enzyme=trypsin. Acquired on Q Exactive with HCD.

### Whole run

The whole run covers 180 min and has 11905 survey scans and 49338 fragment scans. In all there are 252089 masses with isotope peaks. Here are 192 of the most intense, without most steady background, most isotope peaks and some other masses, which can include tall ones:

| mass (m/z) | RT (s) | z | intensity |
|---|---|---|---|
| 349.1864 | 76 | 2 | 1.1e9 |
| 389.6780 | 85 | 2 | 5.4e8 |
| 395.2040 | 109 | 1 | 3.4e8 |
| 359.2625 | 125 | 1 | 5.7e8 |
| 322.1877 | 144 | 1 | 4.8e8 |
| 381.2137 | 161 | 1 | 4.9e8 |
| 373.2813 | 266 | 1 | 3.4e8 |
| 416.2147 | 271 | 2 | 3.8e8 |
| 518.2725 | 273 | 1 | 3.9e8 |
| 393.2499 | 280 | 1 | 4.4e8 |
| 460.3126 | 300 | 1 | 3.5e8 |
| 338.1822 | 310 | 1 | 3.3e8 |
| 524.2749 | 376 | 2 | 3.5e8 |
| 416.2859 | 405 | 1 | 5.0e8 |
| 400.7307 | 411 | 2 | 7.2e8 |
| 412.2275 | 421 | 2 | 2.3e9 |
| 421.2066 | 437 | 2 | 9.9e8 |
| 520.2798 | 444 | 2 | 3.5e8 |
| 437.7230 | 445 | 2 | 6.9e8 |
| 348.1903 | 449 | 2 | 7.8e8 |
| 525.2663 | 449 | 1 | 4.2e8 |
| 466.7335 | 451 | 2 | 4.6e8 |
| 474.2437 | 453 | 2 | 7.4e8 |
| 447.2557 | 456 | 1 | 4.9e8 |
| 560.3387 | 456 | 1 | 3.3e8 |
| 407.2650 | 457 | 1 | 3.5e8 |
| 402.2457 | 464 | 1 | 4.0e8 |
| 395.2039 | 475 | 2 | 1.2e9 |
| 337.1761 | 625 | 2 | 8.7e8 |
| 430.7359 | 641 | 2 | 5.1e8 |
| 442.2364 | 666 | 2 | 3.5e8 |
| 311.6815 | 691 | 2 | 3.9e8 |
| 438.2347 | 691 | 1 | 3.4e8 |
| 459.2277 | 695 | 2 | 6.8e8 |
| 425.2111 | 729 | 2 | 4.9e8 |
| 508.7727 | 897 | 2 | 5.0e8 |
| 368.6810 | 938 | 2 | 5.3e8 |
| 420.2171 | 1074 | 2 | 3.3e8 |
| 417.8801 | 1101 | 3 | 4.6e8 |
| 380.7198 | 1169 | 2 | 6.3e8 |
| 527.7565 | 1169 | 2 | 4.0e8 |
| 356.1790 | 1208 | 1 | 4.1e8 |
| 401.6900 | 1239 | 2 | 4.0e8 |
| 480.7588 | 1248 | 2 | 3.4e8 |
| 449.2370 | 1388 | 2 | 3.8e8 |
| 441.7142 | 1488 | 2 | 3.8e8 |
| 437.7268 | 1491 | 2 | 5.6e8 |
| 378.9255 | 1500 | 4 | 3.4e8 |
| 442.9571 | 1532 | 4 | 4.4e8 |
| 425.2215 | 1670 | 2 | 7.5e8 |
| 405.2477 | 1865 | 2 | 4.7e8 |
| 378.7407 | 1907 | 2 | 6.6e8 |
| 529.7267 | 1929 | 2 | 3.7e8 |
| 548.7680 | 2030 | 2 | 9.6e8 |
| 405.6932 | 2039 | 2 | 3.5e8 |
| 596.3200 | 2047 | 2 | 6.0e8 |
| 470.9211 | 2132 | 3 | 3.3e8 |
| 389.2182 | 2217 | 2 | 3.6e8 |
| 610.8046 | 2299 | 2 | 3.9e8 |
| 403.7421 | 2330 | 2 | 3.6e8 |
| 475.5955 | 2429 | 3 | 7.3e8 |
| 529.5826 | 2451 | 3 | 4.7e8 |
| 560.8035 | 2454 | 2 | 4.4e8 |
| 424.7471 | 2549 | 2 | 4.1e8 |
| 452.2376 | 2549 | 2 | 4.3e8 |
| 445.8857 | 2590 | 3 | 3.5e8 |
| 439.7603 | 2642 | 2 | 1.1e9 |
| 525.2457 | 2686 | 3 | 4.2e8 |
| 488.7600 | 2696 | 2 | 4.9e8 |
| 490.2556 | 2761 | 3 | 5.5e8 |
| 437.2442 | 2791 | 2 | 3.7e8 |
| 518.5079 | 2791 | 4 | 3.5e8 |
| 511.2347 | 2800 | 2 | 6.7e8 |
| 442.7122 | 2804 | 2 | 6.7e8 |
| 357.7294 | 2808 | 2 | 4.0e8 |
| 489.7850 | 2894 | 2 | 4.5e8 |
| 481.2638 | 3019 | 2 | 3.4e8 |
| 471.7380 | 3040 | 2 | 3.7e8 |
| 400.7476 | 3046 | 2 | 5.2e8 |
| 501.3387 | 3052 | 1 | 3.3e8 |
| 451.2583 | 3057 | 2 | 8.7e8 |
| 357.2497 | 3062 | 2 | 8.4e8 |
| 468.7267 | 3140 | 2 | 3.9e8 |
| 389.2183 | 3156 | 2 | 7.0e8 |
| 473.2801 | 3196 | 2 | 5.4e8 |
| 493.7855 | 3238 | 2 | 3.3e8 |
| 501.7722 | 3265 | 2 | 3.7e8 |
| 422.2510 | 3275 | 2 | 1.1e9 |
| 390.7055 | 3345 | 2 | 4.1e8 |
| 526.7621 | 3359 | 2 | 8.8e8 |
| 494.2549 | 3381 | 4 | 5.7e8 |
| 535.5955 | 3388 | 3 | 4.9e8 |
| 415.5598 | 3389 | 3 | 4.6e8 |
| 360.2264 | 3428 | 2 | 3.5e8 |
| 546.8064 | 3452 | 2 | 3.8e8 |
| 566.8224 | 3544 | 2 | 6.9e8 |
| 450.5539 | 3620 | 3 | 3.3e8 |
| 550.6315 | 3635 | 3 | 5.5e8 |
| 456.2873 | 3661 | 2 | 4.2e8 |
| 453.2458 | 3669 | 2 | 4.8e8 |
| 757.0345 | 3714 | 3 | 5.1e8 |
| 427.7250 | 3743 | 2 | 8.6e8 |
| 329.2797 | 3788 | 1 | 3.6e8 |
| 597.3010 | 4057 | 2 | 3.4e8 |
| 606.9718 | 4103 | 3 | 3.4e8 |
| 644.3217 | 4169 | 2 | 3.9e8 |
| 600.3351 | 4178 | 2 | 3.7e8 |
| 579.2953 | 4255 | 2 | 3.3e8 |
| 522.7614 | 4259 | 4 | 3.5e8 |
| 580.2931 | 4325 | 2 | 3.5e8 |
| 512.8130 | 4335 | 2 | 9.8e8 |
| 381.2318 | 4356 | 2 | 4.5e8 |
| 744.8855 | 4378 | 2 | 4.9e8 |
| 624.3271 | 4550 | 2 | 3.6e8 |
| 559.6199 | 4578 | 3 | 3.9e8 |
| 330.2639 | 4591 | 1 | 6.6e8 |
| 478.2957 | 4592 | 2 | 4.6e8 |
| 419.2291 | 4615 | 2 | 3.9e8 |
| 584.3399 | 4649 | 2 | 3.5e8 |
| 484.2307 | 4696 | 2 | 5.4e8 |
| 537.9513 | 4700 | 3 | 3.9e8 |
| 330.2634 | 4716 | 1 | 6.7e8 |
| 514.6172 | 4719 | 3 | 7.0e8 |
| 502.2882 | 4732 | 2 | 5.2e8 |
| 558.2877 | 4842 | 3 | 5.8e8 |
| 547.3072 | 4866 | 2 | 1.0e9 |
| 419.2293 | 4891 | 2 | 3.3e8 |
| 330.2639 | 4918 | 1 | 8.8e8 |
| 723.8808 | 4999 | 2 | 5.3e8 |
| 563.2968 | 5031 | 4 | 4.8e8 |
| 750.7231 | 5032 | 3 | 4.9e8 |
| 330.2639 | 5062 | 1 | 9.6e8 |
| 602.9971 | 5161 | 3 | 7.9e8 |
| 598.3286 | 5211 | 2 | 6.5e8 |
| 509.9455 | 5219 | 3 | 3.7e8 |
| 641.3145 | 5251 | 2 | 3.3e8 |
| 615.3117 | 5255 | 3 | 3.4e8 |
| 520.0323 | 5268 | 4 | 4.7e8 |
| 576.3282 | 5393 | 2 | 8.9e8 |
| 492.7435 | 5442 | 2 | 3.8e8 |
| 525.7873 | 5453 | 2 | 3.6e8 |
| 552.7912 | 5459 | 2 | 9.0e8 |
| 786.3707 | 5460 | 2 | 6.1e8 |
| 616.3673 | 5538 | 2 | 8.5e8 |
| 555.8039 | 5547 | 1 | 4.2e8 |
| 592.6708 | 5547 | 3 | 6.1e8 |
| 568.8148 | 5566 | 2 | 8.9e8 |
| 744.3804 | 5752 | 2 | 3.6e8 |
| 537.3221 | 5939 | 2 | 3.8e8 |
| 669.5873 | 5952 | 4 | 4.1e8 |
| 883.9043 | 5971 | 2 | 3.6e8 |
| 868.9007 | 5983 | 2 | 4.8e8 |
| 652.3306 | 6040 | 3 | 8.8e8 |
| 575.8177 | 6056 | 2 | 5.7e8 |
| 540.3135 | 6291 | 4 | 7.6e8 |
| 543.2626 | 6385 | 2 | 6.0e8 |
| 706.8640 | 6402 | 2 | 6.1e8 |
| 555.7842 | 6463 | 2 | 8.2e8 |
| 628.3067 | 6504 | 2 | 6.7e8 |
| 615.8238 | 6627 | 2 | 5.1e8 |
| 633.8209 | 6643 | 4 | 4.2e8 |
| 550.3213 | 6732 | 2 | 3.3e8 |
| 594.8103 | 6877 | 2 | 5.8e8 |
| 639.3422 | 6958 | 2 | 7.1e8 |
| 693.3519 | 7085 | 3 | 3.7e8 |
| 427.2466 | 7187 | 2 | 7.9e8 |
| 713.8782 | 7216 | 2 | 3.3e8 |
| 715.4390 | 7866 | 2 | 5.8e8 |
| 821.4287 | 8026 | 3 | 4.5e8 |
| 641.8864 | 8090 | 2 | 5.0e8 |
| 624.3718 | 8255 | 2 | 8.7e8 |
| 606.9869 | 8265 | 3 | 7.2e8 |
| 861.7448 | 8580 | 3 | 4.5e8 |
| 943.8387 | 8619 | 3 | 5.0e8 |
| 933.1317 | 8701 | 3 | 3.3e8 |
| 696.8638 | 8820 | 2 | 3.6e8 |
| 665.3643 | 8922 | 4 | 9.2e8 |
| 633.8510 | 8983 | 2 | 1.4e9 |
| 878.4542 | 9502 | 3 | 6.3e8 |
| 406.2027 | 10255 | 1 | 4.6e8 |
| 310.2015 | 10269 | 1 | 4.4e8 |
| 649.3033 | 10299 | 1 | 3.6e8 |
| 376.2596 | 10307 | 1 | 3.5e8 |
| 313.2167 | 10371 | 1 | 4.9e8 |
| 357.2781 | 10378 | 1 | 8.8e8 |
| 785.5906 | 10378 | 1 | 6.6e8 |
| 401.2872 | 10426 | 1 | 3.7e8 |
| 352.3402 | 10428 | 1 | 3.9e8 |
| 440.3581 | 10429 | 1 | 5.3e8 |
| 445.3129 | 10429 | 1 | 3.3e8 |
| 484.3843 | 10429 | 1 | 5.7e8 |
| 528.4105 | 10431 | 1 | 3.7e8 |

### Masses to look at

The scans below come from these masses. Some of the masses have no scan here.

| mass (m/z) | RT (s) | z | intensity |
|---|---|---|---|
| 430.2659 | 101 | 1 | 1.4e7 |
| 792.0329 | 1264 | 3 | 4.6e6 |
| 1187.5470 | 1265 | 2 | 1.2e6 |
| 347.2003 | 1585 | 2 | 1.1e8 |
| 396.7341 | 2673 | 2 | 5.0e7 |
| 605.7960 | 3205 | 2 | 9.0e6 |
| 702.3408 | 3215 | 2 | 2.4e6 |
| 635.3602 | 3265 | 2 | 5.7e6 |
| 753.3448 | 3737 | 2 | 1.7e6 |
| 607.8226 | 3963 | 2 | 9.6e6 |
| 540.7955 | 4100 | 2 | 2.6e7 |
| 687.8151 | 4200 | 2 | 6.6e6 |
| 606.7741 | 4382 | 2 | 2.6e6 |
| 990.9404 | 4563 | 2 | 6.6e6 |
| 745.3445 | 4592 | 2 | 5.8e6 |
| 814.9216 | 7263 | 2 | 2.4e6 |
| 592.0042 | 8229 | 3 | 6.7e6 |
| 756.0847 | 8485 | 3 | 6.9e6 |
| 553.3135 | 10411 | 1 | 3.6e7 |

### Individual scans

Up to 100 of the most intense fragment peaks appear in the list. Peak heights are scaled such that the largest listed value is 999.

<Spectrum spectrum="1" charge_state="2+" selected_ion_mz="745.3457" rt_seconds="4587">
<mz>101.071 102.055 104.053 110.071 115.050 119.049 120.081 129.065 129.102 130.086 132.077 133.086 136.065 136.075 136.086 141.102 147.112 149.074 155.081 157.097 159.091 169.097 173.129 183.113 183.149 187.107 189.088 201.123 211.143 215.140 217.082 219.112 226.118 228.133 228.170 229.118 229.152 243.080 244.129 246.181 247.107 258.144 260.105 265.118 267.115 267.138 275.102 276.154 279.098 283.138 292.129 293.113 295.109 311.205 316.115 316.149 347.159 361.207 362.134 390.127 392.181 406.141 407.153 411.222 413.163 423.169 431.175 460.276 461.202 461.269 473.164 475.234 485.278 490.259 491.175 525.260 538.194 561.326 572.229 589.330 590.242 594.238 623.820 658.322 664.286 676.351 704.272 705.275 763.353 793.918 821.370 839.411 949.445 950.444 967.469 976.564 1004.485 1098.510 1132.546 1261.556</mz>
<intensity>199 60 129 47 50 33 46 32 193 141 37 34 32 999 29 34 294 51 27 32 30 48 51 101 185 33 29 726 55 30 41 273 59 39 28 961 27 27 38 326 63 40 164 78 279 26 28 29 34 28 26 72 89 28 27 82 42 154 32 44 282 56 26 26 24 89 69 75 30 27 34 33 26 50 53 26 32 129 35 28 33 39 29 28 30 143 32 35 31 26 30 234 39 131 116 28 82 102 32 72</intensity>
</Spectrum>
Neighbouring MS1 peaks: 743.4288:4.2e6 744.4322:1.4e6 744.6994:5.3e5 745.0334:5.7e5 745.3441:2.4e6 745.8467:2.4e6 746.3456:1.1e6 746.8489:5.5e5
Ion assignments:
- 147.112: y1 +K
- 246.181: y2 +V
- 361.207: y3 +D
- 460.276: y4 +V
- 561.326: y5 +T
- 676.351: y6 +D
- 839.411: y7 +Y
- 967.469: y8 +Q
- 1098.510: y9 +M
- 229.118: b2 +VE
- 392.181: b3 +Y
- 129.102: y1-H2O
- 130.086: y1-NH3
- 228.170: y2-H2O
- 229.152: y2-NH3
- 950.444: y8-NH3
- 475.234: y8-H2O++
- 201.123: a2
- 189.088: int. DT-CO
- 217.082: int. DT
- 260.105: int. MQ
- 265.118: int. EY-CO
- 267.115: int. YM-CO
- 275.102: int. EY-H2O
- 279.098: int. YD
- 292.129: int. QY
- 293.113: int. EY
- 295.109: int. YM
- 316.149: int. DTV
- 407.153: int. QYD
- 423.169: int. YMQ
- 431.175: int. DTVD
- 538.194: int. MQYD
- 101.071: immonium Q
- 102.055: immonium E
- 104.053: immonium M
- 136.075: immonium Y
Match: VEYMQYDTVDVK
Confidence in the match: confident, 99%
Also possible: n/a

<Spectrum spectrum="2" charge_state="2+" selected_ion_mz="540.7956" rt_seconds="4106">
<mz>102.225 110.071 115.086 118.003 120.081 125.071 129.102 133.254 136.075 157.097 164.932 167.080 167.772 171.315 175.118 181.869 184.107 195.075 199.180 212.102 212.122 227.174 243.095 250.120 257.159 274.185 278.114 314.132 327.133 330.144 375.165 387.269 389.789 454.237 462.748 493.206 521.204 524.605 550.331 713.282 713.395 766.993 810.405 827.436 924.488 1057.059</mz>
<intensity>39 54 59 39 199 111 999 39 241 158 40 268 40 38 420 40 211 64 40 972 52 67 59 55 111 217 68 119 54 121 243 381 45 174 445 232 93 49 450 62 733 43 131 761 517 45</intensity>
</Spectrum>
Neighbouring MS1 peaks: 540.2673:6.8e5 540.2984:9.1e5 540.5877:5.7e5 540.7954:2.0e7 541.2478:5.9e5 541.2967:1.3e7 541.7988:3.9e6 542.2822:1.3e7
Ion assignments:
- 175.118: y1 +R
- 274.185: y2 +V
- 387.269: y3 +I
- 550.331: y4 +Y
- 713.395: y5 +Y
- 827.436: y6 +N
- 924.488: y7 +P
- 462.748: y7++
- 157.097: b2 +GV
- 257.159: y2-NH3
- 810.405: y6-NH3
- 454.237: y7-NH3++
- 129.102: a2
- 184.107: int. PN-CO
- 212.102: int. PN
- 278.114: int. NY
- 327.133: int. YY
- 375.165: int. PNY
- 136.075: immonium Y
Match: GVPNYYIVR
Confidence in the match: confident, 99%
Also possible: n/a

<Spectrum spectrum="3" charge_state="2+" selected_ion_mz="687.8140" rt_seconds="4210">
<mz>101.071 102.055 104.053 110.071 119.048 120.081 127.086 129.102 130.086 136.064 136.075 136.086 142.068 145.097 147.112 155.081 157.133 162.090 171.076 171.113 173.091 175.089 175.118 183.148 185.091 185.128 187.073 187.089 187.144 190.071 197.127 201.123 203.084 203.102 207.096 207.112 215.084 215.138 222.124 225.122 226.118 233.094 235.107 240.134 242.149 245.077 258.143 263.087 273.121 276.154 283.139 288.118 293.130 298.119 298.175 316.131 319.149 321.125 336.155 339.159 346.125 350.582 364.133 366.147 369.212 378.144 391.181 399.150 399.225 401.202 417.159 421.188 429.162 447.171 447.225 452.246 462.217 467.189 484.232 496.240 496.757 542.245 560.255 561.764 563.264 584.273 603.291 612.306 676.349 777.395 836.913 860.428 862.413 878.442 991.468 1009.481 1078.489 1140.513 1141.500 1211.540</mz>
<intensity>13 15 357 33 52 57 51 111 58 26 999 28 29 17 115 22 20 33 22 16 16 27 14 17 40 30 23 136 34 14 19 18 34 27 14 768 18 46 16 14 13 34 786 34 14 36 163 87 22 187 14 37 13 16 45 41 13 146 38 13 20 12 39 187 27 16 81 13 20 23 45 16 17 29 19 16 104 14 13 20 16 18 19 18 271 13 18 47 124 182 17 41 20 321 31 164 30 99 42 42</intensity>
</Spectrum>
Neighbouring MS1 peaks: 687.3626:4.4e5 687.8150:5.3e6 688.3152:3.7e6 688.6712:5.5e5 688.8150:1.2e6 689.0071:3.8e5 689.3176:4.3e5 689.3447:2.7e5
Ion assignments:
- 147.112: y1 +K
- 276.154: y2 +E
- 391.181: y3 +D
- 462.217: y4 +A
- 563.264: y5 +T
- 676.349: y6 +I
- 777.395: y7 +T
- 878.442: y8 +T
- 1009.481: y9 +M
- 1140.513: y10 +M
- 235.107: b2 +YA
- 366.147: b3 +M
- 129.102: y1-H2O
- 130.086: y1-NH3
- 258.143: y2-H2O
- 860.428: y8-H2O
- 991.468: y9-H2O
- 496.240: y9-H2O++
- 561.764: y10-H2O++
- 207.112: a2
- 145.097: int. TA-CO
- 155.081: int. TA-H2O
- 173.091: int. TA
- 175.089: int. AM-CO
- 185.091: int. TT-H2O
- 187.144: int. TI-CO
- 197.127: int. TI-H2O
- 203.084: int. AM
- 203.102: int. TT
- 215.084: int. MT-H2O
- 215.138: int. TI
- 233.094: int. MT
- 245.077: int. DE
- 263.087: int. MM
- 288.118: int. TAD
- 346.125: int. MMT-H2O
- 364.133: int. MMT
- 401.202: int. ITAD
- 417.159: int. TADE
- 447.225: int. MTTI
- 102.055: immonium E
- 104.053: immonium M
- 136.075: immonium Y
Match: YAMMTTITADEK
Confidence in the match: confident, 99%
Also possible: n/a

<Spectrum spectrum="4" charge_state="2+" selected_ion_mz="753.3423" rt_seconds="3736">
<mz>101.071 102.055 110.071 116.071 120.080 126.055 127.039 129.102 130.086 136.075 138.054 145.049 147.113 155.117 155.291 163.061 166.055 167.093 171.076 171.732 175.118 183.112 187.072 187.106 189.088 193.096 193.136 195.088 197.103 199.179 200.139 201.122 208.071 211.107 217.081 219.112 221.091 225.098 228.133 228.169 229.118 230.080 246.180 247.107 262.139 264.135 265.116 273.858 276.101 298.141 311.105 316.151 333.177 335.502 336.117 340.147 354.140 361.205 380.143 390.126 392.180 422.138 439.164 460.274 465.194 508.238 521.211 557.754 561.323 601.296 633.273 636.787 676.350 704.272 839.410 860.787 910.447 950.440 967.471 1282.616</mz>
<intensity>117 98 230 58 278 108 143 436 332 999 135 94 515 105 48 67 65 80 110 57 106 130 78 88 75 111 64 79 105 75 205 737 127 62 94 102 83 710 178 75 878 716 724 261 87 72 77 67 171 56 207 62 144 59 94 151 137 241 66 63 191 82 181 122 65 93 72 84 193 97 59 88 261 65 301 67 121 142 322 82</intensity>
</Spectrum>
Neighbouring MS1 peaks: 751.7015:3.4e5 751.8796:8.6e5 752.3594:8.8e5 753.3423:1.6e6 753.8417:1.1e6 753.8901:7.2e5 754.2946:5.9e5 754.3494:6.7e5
Against scan 1, this peptide measures about 15.99 Da heavier. The peaks in common include that scan's y1, y2, y3, y4, y5, y6, y7 and y8.
Ion assignments:
- 147.113: y1 +K
- 246.180: y2 +V
- 361.205: y3 +D
- 460.274: y4 +V
- 561.323: y5 +T
- 676.350: y6 +D
- 839.410: y7 +Y
- 967.471: y8 +Q
- 557.754: y9++ +M(+15.99)
- 229.118: b2 +VE
- 392.180: b3 +Y
- 129.102: y1-H2O
- 130.086: y1-NH3
- 228.169: y2-H2O
- 950.440: y8-NH3
- 211.107: b2-H2O
- 201.122: a2
- 189.088: int. DT-CO
- 217.081: int. DT
- 276.101: int. M(+15.99)Q
- 298.141: int. DTV-H2O
- 311.105: int. YM(+15.99)
- 316.151: int. DTV
- 380.143: int. YDT
- 439.164: int. YM(+15.99)Q
- 101.071: immonium Q
- 102.055: immonium E
- 136.075: immonium Y
Match: VEYM(+15.99)QYDTVDVK
Confidence in the match: confident, 99%
Also possible: n/a

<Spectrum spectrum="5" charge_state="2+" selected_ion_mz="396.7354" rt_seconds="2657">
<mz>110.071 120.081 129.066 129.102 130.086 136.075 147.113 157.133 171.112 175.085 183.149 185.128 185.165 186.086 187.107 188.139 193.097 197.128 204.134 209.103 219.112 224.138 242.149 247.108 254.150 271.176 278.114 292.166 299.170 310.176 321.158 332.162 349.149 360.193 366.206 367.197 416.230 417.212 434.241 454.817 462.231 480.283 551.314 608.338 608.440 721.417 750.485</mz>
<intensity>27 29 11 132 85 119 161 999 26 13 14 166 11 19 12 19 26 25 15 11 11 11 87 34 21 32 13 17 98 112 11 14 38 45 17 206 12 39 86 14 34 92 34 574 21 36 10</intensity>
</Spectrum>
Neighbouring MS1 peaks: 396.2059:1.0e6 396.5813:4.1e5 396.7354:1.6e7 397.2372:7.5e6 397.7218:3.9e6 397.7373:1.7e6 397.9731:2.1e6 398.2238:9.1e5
Ion assignments:
- 147.113: y1 +K
- 310.176: y2 +Y
- 367.197: y3 +G
- 480.283: y4 +L
- 551.314: y5 +A
- 608.338: y6 +G
- 721.417: y7 +L
- 185.128: b2 +AL
- 242.149: b3 +G
- 129.102: y1-H2O
- 130.086: y1-NH3
- 292.166: y2-H2O
- 224.138: b3-H2O
- 157.133: a2
- 129.066: int. GA
- 171.112: int. LG
- 299.170: int. GALG
- 136.075: immonium Y
Match: ALGALGYK
Confidence in the match: confident, 99%
Also possible: n/a

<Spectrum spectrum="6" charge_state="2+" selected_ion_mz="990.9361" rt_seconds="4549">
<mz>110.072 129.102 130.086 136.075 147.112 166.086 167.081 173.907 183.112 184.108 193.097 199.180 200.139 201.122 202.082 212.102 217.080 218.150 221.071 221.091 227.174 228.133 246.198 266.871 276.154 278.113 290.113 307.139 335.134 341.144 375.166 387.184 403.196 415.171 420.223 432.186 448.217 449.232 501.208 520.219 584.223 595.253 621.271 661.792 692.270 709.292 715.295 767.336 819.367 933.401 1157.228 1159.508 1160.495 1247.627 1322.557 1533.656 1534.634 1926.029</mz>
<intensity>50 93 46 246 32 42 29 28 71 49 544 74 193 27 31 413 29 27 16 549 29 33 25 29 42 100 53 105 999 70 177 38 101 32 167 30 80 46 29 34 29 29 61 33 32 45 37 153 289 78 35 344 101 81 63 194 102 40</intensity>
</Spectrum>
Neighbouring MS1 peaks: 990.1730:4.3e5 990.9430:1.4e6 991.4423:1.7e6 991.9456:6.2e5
Ion assignments:
- 147.112: y1 +K
- 276.154: y2 +E
- 520.219: y4 +DE
- 621.271: y5 +T
- 819.367: y7 +PT
- 933.401: y8 +N
- 1159.508: y10 +PE
- 1322.557: y11 +Y
- 661.792: y11++
- 1533.656: y13 +PN
- 767.336: y13++
- 221.091: b2 +GY
- 335.134: b3 +N
- 448.217: b4 +I
- 129.102: y1-H2O
- 130.086: y1-NH3
- 387.184: y3-H2O
- 193.097: a2
- 307.139: a3
- 420.223: a4
- 184.108: int. PN-CO
- 200.139: int. NI-CO
- 212.102: int. PN
- 217.080: int. TD
- 228.133: int. NI
- 278.113: int. YN
- 341.144: int. PEN
- 375.166: int. PNY
- 136.075: immonium Y
Match: GYNIPNYPENPTTDEEK
Confidence in the match: fairly confident, 90%
Also possible: n/a

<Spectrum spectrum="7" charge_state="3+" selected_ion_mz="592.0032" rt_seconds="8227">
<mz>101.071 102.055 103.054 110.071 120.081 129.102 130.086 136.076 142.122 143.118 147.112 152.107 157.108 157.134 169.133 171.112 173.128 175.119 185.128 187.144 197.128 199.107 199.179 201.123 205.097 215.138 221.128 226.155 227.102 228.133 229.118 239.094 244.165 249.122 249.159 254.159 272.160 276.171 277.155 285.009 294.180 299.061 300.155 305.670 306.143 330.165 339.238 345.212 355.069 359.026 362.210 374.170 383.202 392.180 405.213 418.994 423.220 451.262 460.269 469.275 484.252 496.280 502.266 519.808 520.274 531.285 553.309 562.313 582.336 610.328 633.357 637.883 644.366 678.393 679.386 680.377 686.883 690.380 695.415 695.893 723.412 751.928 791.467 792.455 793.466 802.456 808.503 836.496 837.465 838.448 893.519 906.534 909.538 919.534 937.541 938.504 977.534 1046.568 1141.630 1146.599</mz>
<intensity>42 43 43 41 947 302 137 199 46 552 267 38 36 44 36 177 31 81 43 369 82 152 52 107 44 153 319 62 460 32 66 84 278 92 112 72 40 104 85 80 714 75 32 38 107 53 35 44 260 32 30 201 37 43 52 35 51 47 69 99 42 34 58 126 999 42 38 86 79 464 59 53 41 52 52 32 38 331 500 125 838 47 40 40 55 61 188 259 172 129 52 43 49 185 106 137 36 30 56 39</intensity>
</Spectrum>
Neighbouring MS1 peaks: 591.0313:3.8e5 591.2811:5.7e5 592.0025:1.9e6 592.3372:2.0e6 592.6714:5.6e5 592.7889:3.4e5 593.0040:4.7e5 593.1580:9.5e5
Ion assignments:
- 147.112: y1 +K
- 294.180: y2 +F
- 423.220: y3 +E
- 520.274: y4 +P
- 633.357: y5 +I
- 690.380: y6 +G
- 938.504: y8 +TF
- 254.159: b2 +RP
- 383.202: b3 +E
- 496.280: b4 +I
- 553.309: b5 +G
- 277.155: b5++
- 610.328: b6 +G
- 305.670: b6++
- 723.412: b7 +L
- 362.210: b7++
- 836.496: b8 +L
- 937.541: b9 +T
- 469.275: b9++
- 1141.630: b11 +FG
- 129.102: y1-H2O
- 130.086: y1-NH3
- 276.171: y2-H2O
- 405.213: y3-H2O
- 502.266: y4-H2O
- 919.534: b9-H2O
- 460.269: b9-H2O++
- 562.313: b11-H2O++
- 582.336: a6
- 695.415: a7
- 808.503: a8
- 143.118: int. IG-CO
- 171.112: int. IG
- 187.144: int. LT-CO
- 197.128: int. LT-H2O
- 199.107: int. PE-CO
- 205.097: int. FG
- 215.138: int. LT
- 221.128: int. TF-CO
- 227.102: int. PE
- 228.133: int. IGG
- 249.122: int. TF
- 300.155: int. EIG
- 306.143: int. TFG
- 374.170: int. PEF
- 102.055: immonium E
- 120.081: immonium F
Match: RPEIGGLLTFGIPEFK
Confidence in the match: confident, 99%
Also possible: n/a

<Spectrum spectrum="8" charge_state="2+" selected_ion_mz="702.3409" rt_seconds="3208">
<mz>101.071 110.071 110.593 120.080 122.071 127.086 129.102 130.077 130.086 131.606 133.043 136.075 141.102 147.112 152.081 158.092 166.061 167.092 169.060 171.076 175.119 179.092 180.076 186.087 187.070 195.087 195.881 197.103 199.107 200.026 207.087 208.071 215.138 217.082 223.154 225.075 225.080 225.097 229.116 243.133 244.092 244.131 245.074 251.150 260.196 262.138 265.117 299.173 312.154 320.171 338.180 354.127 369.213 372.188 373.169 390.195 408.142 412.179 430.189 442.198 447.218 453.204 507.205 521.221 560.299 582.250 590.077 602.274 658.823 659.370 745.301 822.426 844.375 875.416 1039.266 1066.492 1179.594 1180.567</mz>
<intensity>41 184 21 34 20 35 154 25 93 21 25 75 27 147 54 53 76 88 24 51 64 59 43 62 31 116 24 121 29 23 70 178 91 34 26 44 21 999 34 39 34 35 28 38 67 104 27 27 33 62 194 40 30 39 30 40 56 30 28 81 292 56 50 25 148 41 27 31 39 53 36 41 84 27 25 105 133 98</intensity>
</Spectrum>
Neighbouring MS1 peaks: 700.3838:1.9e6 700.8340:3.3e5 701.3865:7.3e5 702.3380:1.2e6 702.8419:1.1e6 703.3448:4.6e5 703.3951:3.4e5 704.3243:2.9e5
Ion assignments:
- 147.112: y1 +K
- 262.138: y2 +D
- 390.195: y3 +Q
- 447.218: y4 +G
- 560.299: y5 +I
- 659.370: y6 +V
- 822.426: y7 +Y
- 1066.492: y9 +DE
- 1179.594: y10 +L
- 658.823: y11++ +H
- 225.097: b2 +SH
- 338.180: b3 +L
- 453.204: b4 +D
- 582.250: b5 +E
- 745.301: b6 +Y
- 844.375: b7 +V
- 129.102: y1-H2O
- 130.086: y1-NH3
- 244.131: y2-H2O
- 372.188: y3-H2O
- 373.169: y3-NH3
- 430.189: y4-NH3
- 207.087: b2-H2O
- 320.171: b3-H2O
- 197.103: a2
- 158.092: int. GQ-CO
- 186.087: int. GQ
- 217.082: int. DE-CO
- 223.154: int. HL-CO
- 229.116: int. LD
- 244.092: int. QD
- 245.074: int. DE
- 251.150: int. HL
- 507.205: int. DEYV
- 521.221: int. LDEY
- 101.071: immonium Q
- 110.071: immonium H
- 136.075: immonium Y
Match: SHLDEYVIGQDK
Confidence in the match: confident, 99%
Also possible: n/a

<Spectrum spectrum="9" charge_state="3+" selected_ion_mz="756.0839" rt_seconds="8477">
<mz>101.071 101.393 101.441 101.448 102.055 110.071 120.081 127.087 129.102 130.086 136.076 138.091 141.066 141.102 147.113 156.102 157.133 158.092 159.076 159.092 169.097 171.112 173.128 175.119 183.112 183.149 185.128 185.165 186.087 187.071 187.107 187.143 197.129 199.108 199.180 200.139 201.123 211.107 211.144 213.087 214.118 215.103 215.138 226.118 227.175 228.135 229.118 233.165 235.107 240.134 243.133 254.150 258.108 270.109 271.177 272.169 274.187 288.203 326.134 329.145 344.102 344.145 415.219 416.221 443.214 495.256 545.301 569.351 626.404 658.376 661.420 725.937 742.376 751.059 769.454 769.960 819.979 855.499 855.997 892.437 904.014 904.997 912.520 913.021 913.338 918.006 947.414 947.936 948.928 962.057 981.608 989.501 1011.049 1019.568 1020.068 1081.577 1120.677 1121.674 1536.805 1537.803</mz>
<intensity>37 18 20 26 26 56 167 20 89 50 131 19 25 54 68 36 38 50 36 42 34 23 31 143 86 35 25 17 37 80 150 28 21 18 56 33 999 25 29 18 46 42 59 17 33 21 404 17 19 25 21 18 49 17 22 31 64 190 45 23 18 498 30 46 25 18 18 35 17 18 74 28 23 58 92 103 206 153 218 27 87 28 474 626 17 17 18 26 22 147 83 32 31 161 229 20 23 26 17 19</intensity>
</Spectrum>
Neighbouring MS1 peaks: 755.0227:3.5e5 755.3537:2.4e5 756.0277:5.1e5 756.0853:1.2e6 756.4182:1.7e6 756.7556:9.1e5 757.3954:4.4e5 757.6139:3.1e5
Ion assignments:
- 175.119: y1 +R
- 288.203: y2 +I
- 545.301: y4 +QE
- 981.608: y8
- 661.420: y11++ +AIR
- 725.937: y12++ +E
- 769.454: y13++ +S
- 819.979: y14++ +T
- 855.499: y15++ +A
- 912.520: y16++ +N
- 962.057: y17++ +V
- 1019.568: y18++ +D
- 229.118: b2 +DL
- 344.145: b3 +D
- 443.214: b4 +V
- 158.092: y1-NH3
- 271.177: y2-NH3
- 1120.677: y9-NH3
- 904.014: y16-NH3++
- 1011.049: y18-NH3++
- 211.107: b2-H2O
- 326.134: b3-H2O
- 201.123: a2
- 415.219: a4
- 157.133: int. AI-CO
- 183.149: int. PL-CO
- 185.128: int. AI
- 186.087: int. NA
- 187.107: int. DV-CO
- 199.180: int. LI-CO
- 211.144: int. PL
- 214.118: int. VN
- 215.103: int. DV
- 215.138: int. EI-CO
- 227.175: int. LI
- 243.133: int. EI
- 258.108: int. QE
- 329.145: int. DVN
- 101.071: immonium Q
- 102.055: immonium E
- 769.960: y13++ M+1
- 855.997: y15++ M+1
- 913.021: y16++ M+1
- 1020.068: y18++ M+1
- 1121.674: y9-NH3 M+1
Match: DLDVNATSEAIRPLILQEIR
Confidence in the match: confident, 99%
Also possible: n/a

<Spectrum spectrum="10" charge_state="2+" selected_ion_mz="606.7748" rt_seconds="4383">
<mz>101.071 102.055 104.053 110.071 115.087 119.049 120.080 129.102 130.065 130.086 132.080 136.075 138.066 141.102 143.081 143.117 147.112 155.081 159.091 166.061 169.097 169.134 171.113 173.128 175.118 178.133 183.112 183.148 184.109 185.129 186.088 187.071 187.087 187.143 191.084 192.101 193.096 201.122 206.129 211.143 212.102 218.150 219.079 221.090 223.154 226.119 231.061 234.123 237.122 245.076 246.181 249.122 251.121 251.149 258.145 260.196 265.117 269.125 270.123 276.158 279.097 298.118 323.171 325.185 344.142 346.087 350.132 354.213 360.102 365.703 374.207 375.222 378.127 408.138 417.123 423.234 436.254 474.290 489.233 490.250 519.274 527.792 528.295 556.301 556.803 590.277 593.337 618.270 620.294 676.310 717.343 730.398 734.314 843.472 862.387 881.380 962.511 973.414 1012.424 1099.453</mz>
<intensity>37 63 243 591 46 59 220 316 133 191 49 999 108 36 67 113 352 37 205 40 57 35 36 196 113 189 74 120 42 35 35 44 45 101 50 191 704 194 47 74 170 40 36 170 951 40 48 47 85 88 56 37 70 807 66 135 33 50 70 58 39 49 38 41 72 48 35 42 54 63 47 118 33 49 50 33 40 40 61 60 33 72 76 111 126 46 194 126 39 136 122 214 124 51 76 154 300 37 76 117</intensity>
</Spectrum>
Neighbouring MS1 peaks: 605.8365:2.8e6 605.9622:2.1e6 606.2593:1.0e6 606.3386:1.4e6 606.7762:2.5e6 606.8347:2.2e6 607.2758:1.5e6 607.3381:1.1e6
Ion assignments:
- 147.112: y1 +K
- 276.158: y2 +E
- 375.222: y3 +V
- 734.314: y6 +DDE
- 881.380: y7 +F
- 1012.424: y8 +M
- 1099.453: y9 +S
- 201.122: b2 +IS
- 129.102: y1-H2O
- 130.086: y1-NH3
- 258.145: y2-H2O
- 183.112: b2-H2O
- 173.128: a2
- 102.055: immonium E
- 104.053: immonium M
- 120.080: immonium F
Match: ISMFDDEVEK
Confidence in the match: confident, 99%
Also possible: n/a

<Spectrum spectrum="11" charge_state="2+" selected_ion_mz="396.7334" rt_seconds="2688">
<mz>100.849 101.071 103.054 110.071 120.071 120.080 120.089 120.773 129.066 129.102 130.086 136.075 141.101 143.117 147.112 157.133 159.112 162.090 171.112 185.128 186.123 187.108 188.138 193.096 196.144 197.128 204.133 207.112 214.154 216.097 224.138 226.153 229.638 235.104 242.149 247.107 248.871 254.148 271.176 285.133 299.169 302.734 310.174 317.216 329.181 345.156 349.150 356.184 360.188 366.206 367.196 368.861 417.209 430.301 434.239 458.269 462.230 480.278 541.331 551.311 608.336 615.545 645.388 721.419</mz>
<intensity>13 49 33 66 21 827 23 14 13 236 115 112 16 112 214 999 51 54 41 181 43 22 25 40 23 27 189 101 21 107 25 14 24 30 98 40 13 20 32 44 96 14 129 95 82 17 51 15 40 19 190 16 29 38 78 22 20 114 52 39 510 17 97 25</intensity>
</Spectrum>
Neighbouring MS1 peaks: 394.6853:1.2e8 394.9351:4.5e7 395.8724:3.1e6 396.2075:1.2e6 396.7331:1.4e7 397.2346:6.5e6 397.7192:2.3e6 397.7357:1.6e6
Same precursor as scan 5. Recurring here: that scan's b3, y1, y2, y3, y4, y5, y6 and y7.
Ion assignments:
- 147.112: y1 +K
- 310.174: y2 +Y
- 367.196: y3 +G
- 480.278: y4 +L
- 551.311: y5 +A
- 608.336: y6 +G
- 721.419: y7 +L
- 185.128: b2 +AL
- 242.149: b3 +G
- 129.102: y1-H2O
- 130.086: y1-NH3
- 224.138: b3-H2O
- 157.133: a2
- 214.154: a3
- 101.071: int. GA-CO
- 129.066: int. GA
- 143.117: int. LG-CO
- 171.112: int. LG
- 299.169: int. GALG
- 136.075: immonium Y
Match: ALGALGYK
Confidence in the match: confident, 99%
Also possible: n/a

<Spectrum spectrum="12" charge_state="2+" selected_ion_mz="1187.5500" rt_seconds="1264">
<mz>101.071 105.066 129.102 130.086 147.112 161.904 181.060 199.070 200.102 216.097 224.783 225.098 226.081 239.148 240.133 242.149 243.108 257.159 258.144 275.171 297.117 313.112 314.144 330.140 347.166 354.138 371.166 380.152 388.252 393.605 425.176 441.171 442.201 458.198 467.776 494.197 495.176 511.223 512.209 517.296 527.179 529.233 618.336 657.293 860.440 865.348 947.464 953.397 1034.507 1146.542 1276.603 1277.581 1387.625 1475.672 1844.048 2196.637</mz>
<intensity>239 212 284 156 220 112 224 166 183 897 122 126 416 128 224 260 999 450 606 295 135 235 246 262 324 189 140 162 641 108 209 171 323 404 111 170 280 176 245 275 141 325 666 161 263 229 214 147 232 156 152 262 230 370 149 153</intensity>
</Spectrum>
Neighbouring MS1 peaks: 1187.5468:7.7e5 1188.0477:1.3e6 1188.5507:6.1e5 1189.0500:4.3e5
Ion assignments:
- 147.112: y1 +K
- 275.171: y2 +Q
- 388.252: y3 +I
- 517.296: y4 +E
- 860.440: y7 +NQT
- 1034.507: y9 +SS
- 1276.603: y11 +NQ
- 216.097: b2 +SQ
- 330.140: b3 +N
- 458.198: b4 +Q
- 529.233: b5 +A
- 657.293: b6 +Q
- 129.102: y1-H2O
- 130.086: y1-NH3
- 257.159: y2-H2O
- 258.144: y2-NH3
- 199.070: b2-NH3
- 313.112: b3-NH3
- 441.171: b4-NH3
- 511.223: b5-H2O
- 512.209: b5-NH3
- 953.397: b9-NH3
- 200.102: int. QA
- 242.149: int. IQ
- 243.108: int. QN
- 314.144: int. NQA
- 371.166: int. QNQ
- 442.201: int. QNQA
- 101.071: immonium Q
Match: SQNQAQNQAQNQSSNQTEIQK
Confidence in the match: confident, 99%
Also possible: n/a

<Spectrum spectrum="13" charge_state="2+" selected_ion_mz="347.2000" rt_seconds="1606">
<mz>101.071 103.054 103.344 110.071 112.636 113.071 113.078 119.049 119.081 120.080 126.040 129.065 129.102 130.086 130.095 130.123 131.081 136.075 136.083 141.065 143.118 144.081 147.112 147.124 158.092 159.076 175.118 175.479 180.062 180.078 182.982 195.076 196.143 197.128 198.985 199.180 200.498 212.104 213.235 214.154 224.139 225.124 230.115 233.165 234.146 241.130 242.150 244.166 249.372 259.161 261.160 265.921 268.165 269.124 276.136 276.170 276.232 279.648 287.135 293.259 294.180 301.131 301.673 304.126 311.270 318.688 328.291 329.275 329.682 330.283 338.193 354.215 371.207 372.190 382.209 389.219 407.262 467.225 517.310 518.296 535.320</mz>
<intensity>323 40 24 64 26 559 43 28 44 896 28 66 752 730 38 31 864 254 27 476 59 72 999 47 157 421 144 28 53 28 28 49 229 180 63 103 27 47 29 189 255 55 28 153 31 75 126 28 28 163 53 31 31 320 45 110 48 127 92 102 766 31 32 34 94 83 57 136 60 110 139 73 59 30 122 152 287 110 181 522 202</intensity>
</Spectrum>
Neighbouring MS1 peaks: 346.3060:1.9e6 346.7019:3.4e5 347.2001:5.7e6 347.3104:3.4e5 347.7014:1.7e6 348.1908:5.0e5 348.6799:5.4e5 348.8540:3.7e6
Ion assignments:
- 147.112: y1 +K
- 294.180: y2 +F
- 407.262: y3 +I
- 535.320: y5 +AG
- 268.165: y5++
- 159.076: b2 +SA
- 230.115: b3 +A
- 287.135: b4 +G
- 129.102: y1-H2O
- 130.086: y1-NH3
- 276.170: y2-H2O
- 518.296: y5-NH3
- 141.065: b2-H2O
- 212.104: b3-H2O
- 269.124: b4-H2O
- 382.209: b5-H2O
- 131.081: a2
- 338.193: precursor-H2O++
- 101.071: int. AG-CO
- 129.065: int. AG
- 233.165: int. IF-CO
- 242.150: int. AGI
- 261.160: int. IF
- 389.219: int. AGIF
- 120.080: immonium F
Match: SAAGIFK
Confidence in the match: tentative, 40%
Also possible: n/a

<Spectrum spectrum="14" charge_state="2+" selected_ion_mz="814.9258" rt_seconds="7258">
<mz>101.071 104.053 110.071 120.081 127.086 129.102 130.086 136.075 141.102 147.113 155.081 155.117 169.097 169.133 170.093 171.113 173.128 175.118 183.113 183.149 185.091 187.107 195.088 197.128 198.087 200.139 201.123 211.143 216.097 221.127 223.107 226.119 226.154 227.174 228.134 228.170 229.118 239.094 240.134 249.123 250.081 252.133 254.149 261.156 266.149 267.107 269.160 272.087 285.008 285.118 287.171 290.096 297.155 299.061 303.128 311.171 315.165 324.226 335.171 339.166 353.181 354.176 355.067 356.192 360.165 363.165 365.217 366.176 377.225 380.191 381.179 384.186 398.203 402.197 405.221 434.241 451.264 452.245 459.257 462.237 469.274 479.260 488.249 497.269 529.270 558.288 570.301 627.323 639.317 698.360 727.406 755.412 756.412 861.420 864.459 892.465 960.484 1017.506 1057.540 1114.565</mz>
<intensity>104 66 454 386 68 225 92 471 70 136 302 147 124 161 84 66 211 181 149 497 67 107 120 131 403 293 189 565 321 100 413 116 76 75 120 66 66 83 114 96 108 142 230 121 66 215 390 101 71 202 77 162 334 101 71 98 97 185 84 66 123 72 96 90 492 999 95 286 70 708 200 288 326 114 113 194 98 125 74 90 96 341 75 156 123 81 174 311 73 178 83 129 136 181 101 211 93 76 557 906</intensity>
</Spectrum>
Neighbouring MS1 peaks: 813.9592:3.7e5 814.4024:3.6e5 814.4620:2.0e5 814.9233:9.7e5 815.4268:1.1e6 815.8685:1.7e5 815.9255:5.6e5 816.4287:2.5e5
Ion assignments:
- 223.107: y2 +GF
- 360.165: y3 +H
- 570.301: y5 +PI
- 627.323: y6 +G
- 698.360: y7 +A
- 861.420: y8 +Y
- 960.484: y9 +V
- 1017.506: y10 +G
- 1114.565: y11 +P
- 216.097: b3 +GGT
- 315.165: b4 +V
- 402.197: b5 +S
- 198.087: b3-H2O
- 297.155: b4-H2O
- 384.186: b5-H2O
- 497.269: b6-H2O
- 287.171: a4
- 226.119: int. AGP
- 254.149: int. PGV
- 405.221: int. GPIH
- 488.249: int. PGVYA
- 110.071: immonium H
- 120.081: immonium F
- 136.075: immonium Y
Match: GGTVSIPGVYAGPIHGF
Confidence in the match: confident, 99%
Also possible: n/a

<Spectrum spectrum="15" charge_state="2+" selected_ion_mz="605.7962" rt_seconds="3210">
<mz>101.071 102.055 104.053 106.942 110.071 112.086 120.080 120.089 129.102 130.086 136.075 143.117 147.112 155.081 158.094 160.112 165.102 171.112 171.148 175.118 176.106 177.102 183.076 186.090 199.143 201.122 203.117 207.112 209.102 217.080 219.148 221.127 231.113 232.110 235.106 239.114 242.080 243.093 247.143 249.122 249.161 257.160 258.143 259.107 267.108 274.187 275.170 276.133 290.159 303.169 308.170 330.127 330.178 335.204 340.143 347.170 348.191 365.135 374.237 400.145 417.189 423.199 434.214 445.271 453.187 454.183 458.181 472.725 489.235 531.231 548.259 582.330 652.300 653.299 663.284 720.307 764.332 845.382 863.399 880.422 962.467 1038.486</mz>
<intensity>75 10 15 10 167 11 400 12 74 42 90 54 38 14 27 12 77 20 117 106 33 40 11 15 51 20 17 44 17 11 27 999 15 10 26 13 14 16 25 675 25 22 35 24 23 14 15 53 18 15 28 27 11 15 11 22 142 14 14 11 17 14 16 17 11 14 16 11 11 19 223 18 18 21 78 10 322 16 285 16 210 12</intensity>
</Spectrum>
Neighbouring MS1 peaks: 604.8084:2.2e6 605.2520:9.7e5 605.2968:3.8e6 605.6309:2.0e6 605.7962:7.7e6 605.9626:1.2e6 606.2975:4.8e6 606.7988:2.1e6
Ion assignments:
- 175.118: y1 +R
- 274.187: y2 +V
- 434.214: y3 +C(+57.02)
- 548.259: y4 +N
- 663.284: y5 +D
- 764.332: y6 +T
- 863.399: y7 +V
- 962.467: y8 +V
- 249.122: b2 +TF
- 348.191: b3 +V
- 158.094: y1-NH3
- 257.160: y2-NH3
- 417.189: y3-NH3
- 531.231: y4-NH3
- 845.382: y7-H2O
- 423.199: y7-H2O++
- 231.113: b2-H2O
- 330.178: b3-H2O
- 221.127: a2
- 171.148: int. VV-CO
- 199.143: int. VV
- 201.122: int. VT
- 217.080: int. TD
- 219.148: int. FV-CO
- 247.143: int. FV
- 112.086: immonium R-NH3
- 120.080: immonium F
Match: TFVVTDNC(+57.02)VR
Confidence in the match: confident, 99%
Also possible: n/a

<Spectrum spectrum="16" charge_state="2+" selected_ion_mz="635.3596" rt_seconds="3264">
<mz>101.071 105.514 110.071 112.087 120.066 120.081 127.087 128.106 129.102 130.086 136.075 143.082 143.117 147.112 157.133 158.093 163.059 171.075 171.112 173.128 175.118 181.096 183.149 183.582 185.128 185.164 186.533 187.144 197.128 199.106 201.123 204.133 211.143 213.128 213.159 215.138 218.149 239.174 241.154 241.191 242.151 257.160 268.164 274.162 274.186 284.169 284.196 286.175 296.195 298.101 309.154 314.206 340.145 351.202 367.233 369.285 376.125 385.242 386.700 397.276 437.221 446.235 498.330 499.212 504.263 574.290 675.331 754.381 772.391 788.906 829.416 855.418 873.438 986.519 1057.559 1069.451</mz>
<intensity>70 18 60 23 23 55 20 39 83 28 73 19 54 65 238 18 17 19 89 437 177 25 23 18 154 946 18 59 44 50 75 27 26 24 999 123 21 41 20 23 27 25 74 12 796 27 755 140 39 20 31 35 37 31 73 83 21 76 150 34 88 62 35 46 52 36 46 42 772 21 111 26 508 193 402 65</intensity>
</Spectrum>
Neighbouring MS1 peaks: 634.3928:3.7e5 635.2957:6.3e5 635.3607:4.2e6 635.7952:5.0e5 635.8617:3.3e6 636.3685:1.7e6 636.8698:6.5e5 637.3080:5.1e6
Ion assignments:
- 175.118: y1 +R
- 274.186: y2 +V
- 446.235: y4 +GD
- 574.290: y5 +Q
- 772.391: y7 +PT
- 386.700: y7++
- 873.438: y8 +T
- 437.221: y8++
- 986.519: y9 +I
- 1057.559: y10 +A
- 213.159: b2 +IV
- 284.196: b3 +A
- 397.276: b4 +I
- 498.330: b5 +T
- 158.093: y1-NH3
- 257.160: y2-NH3
- 754.381: y7-H2O
- 185.164: a2
- 369.285: a4
- 143.117: int. VA-CO
- 157.133: int. AI-CO
- 171.112: int. VA
- 181.096: int. TP-H2O
- 185.128: int. AI
- 187.144: int. IT-CO
- 197.128: int. IT-H2O
- 199.106: int. TP
- 215.138: int. IT
- 268.164: int. AIT-H2O
- 286.175: int. AIT
- 385.242: int. VAIT
- 499.212: int. PTQGD
- 101.071: immonium Q
- 112.087: immonium R-NH3
Match: IVAITPTQGDVR
Confidence in the match: confident, 99%
Also possible: n/a

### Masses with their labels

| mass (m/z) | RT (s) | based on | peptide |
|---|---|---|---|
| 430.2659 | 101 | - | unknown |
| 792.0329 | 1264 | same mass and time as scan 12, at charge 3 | SQNQAQNQAQNQSSNQTEIQK |
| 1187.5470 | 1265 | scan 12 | SQNQAQNQAQNQSSNQTEIQK |
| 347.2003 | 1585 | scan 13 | SAAGIFK (only a guess) |
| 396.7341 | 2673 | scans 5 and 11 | ALGALGYK |
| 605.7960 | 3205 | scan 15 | TFVVTDNC(+57.02)VR |
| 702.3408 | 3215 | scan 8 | SHLDEYVIGQDK |
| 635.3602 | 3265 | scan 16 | IVAITPTQGDVR |
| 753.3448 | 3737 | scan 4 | VEYM(+15.99)QYDTVDVK |
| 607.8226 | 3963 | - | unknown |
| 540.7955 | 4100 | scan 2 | GVPNYYIVR |
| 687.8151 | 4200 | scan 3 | YAMMTTITADEK |
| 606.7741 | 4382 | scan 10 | ISMFDDEVEK |
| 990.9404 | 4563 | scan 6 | GYNIPNYPENPTTDEEK |
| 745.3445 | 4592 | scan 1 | VEYMQYDTVDVK |
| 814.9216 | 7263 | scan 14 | GGTVSIPGVYAGPIHGF |
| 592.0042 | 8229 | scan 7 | RPEIGGLLTFGIPEFK |
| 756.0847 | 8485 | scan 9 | DLDVNATSEAIRPLILQEIR |
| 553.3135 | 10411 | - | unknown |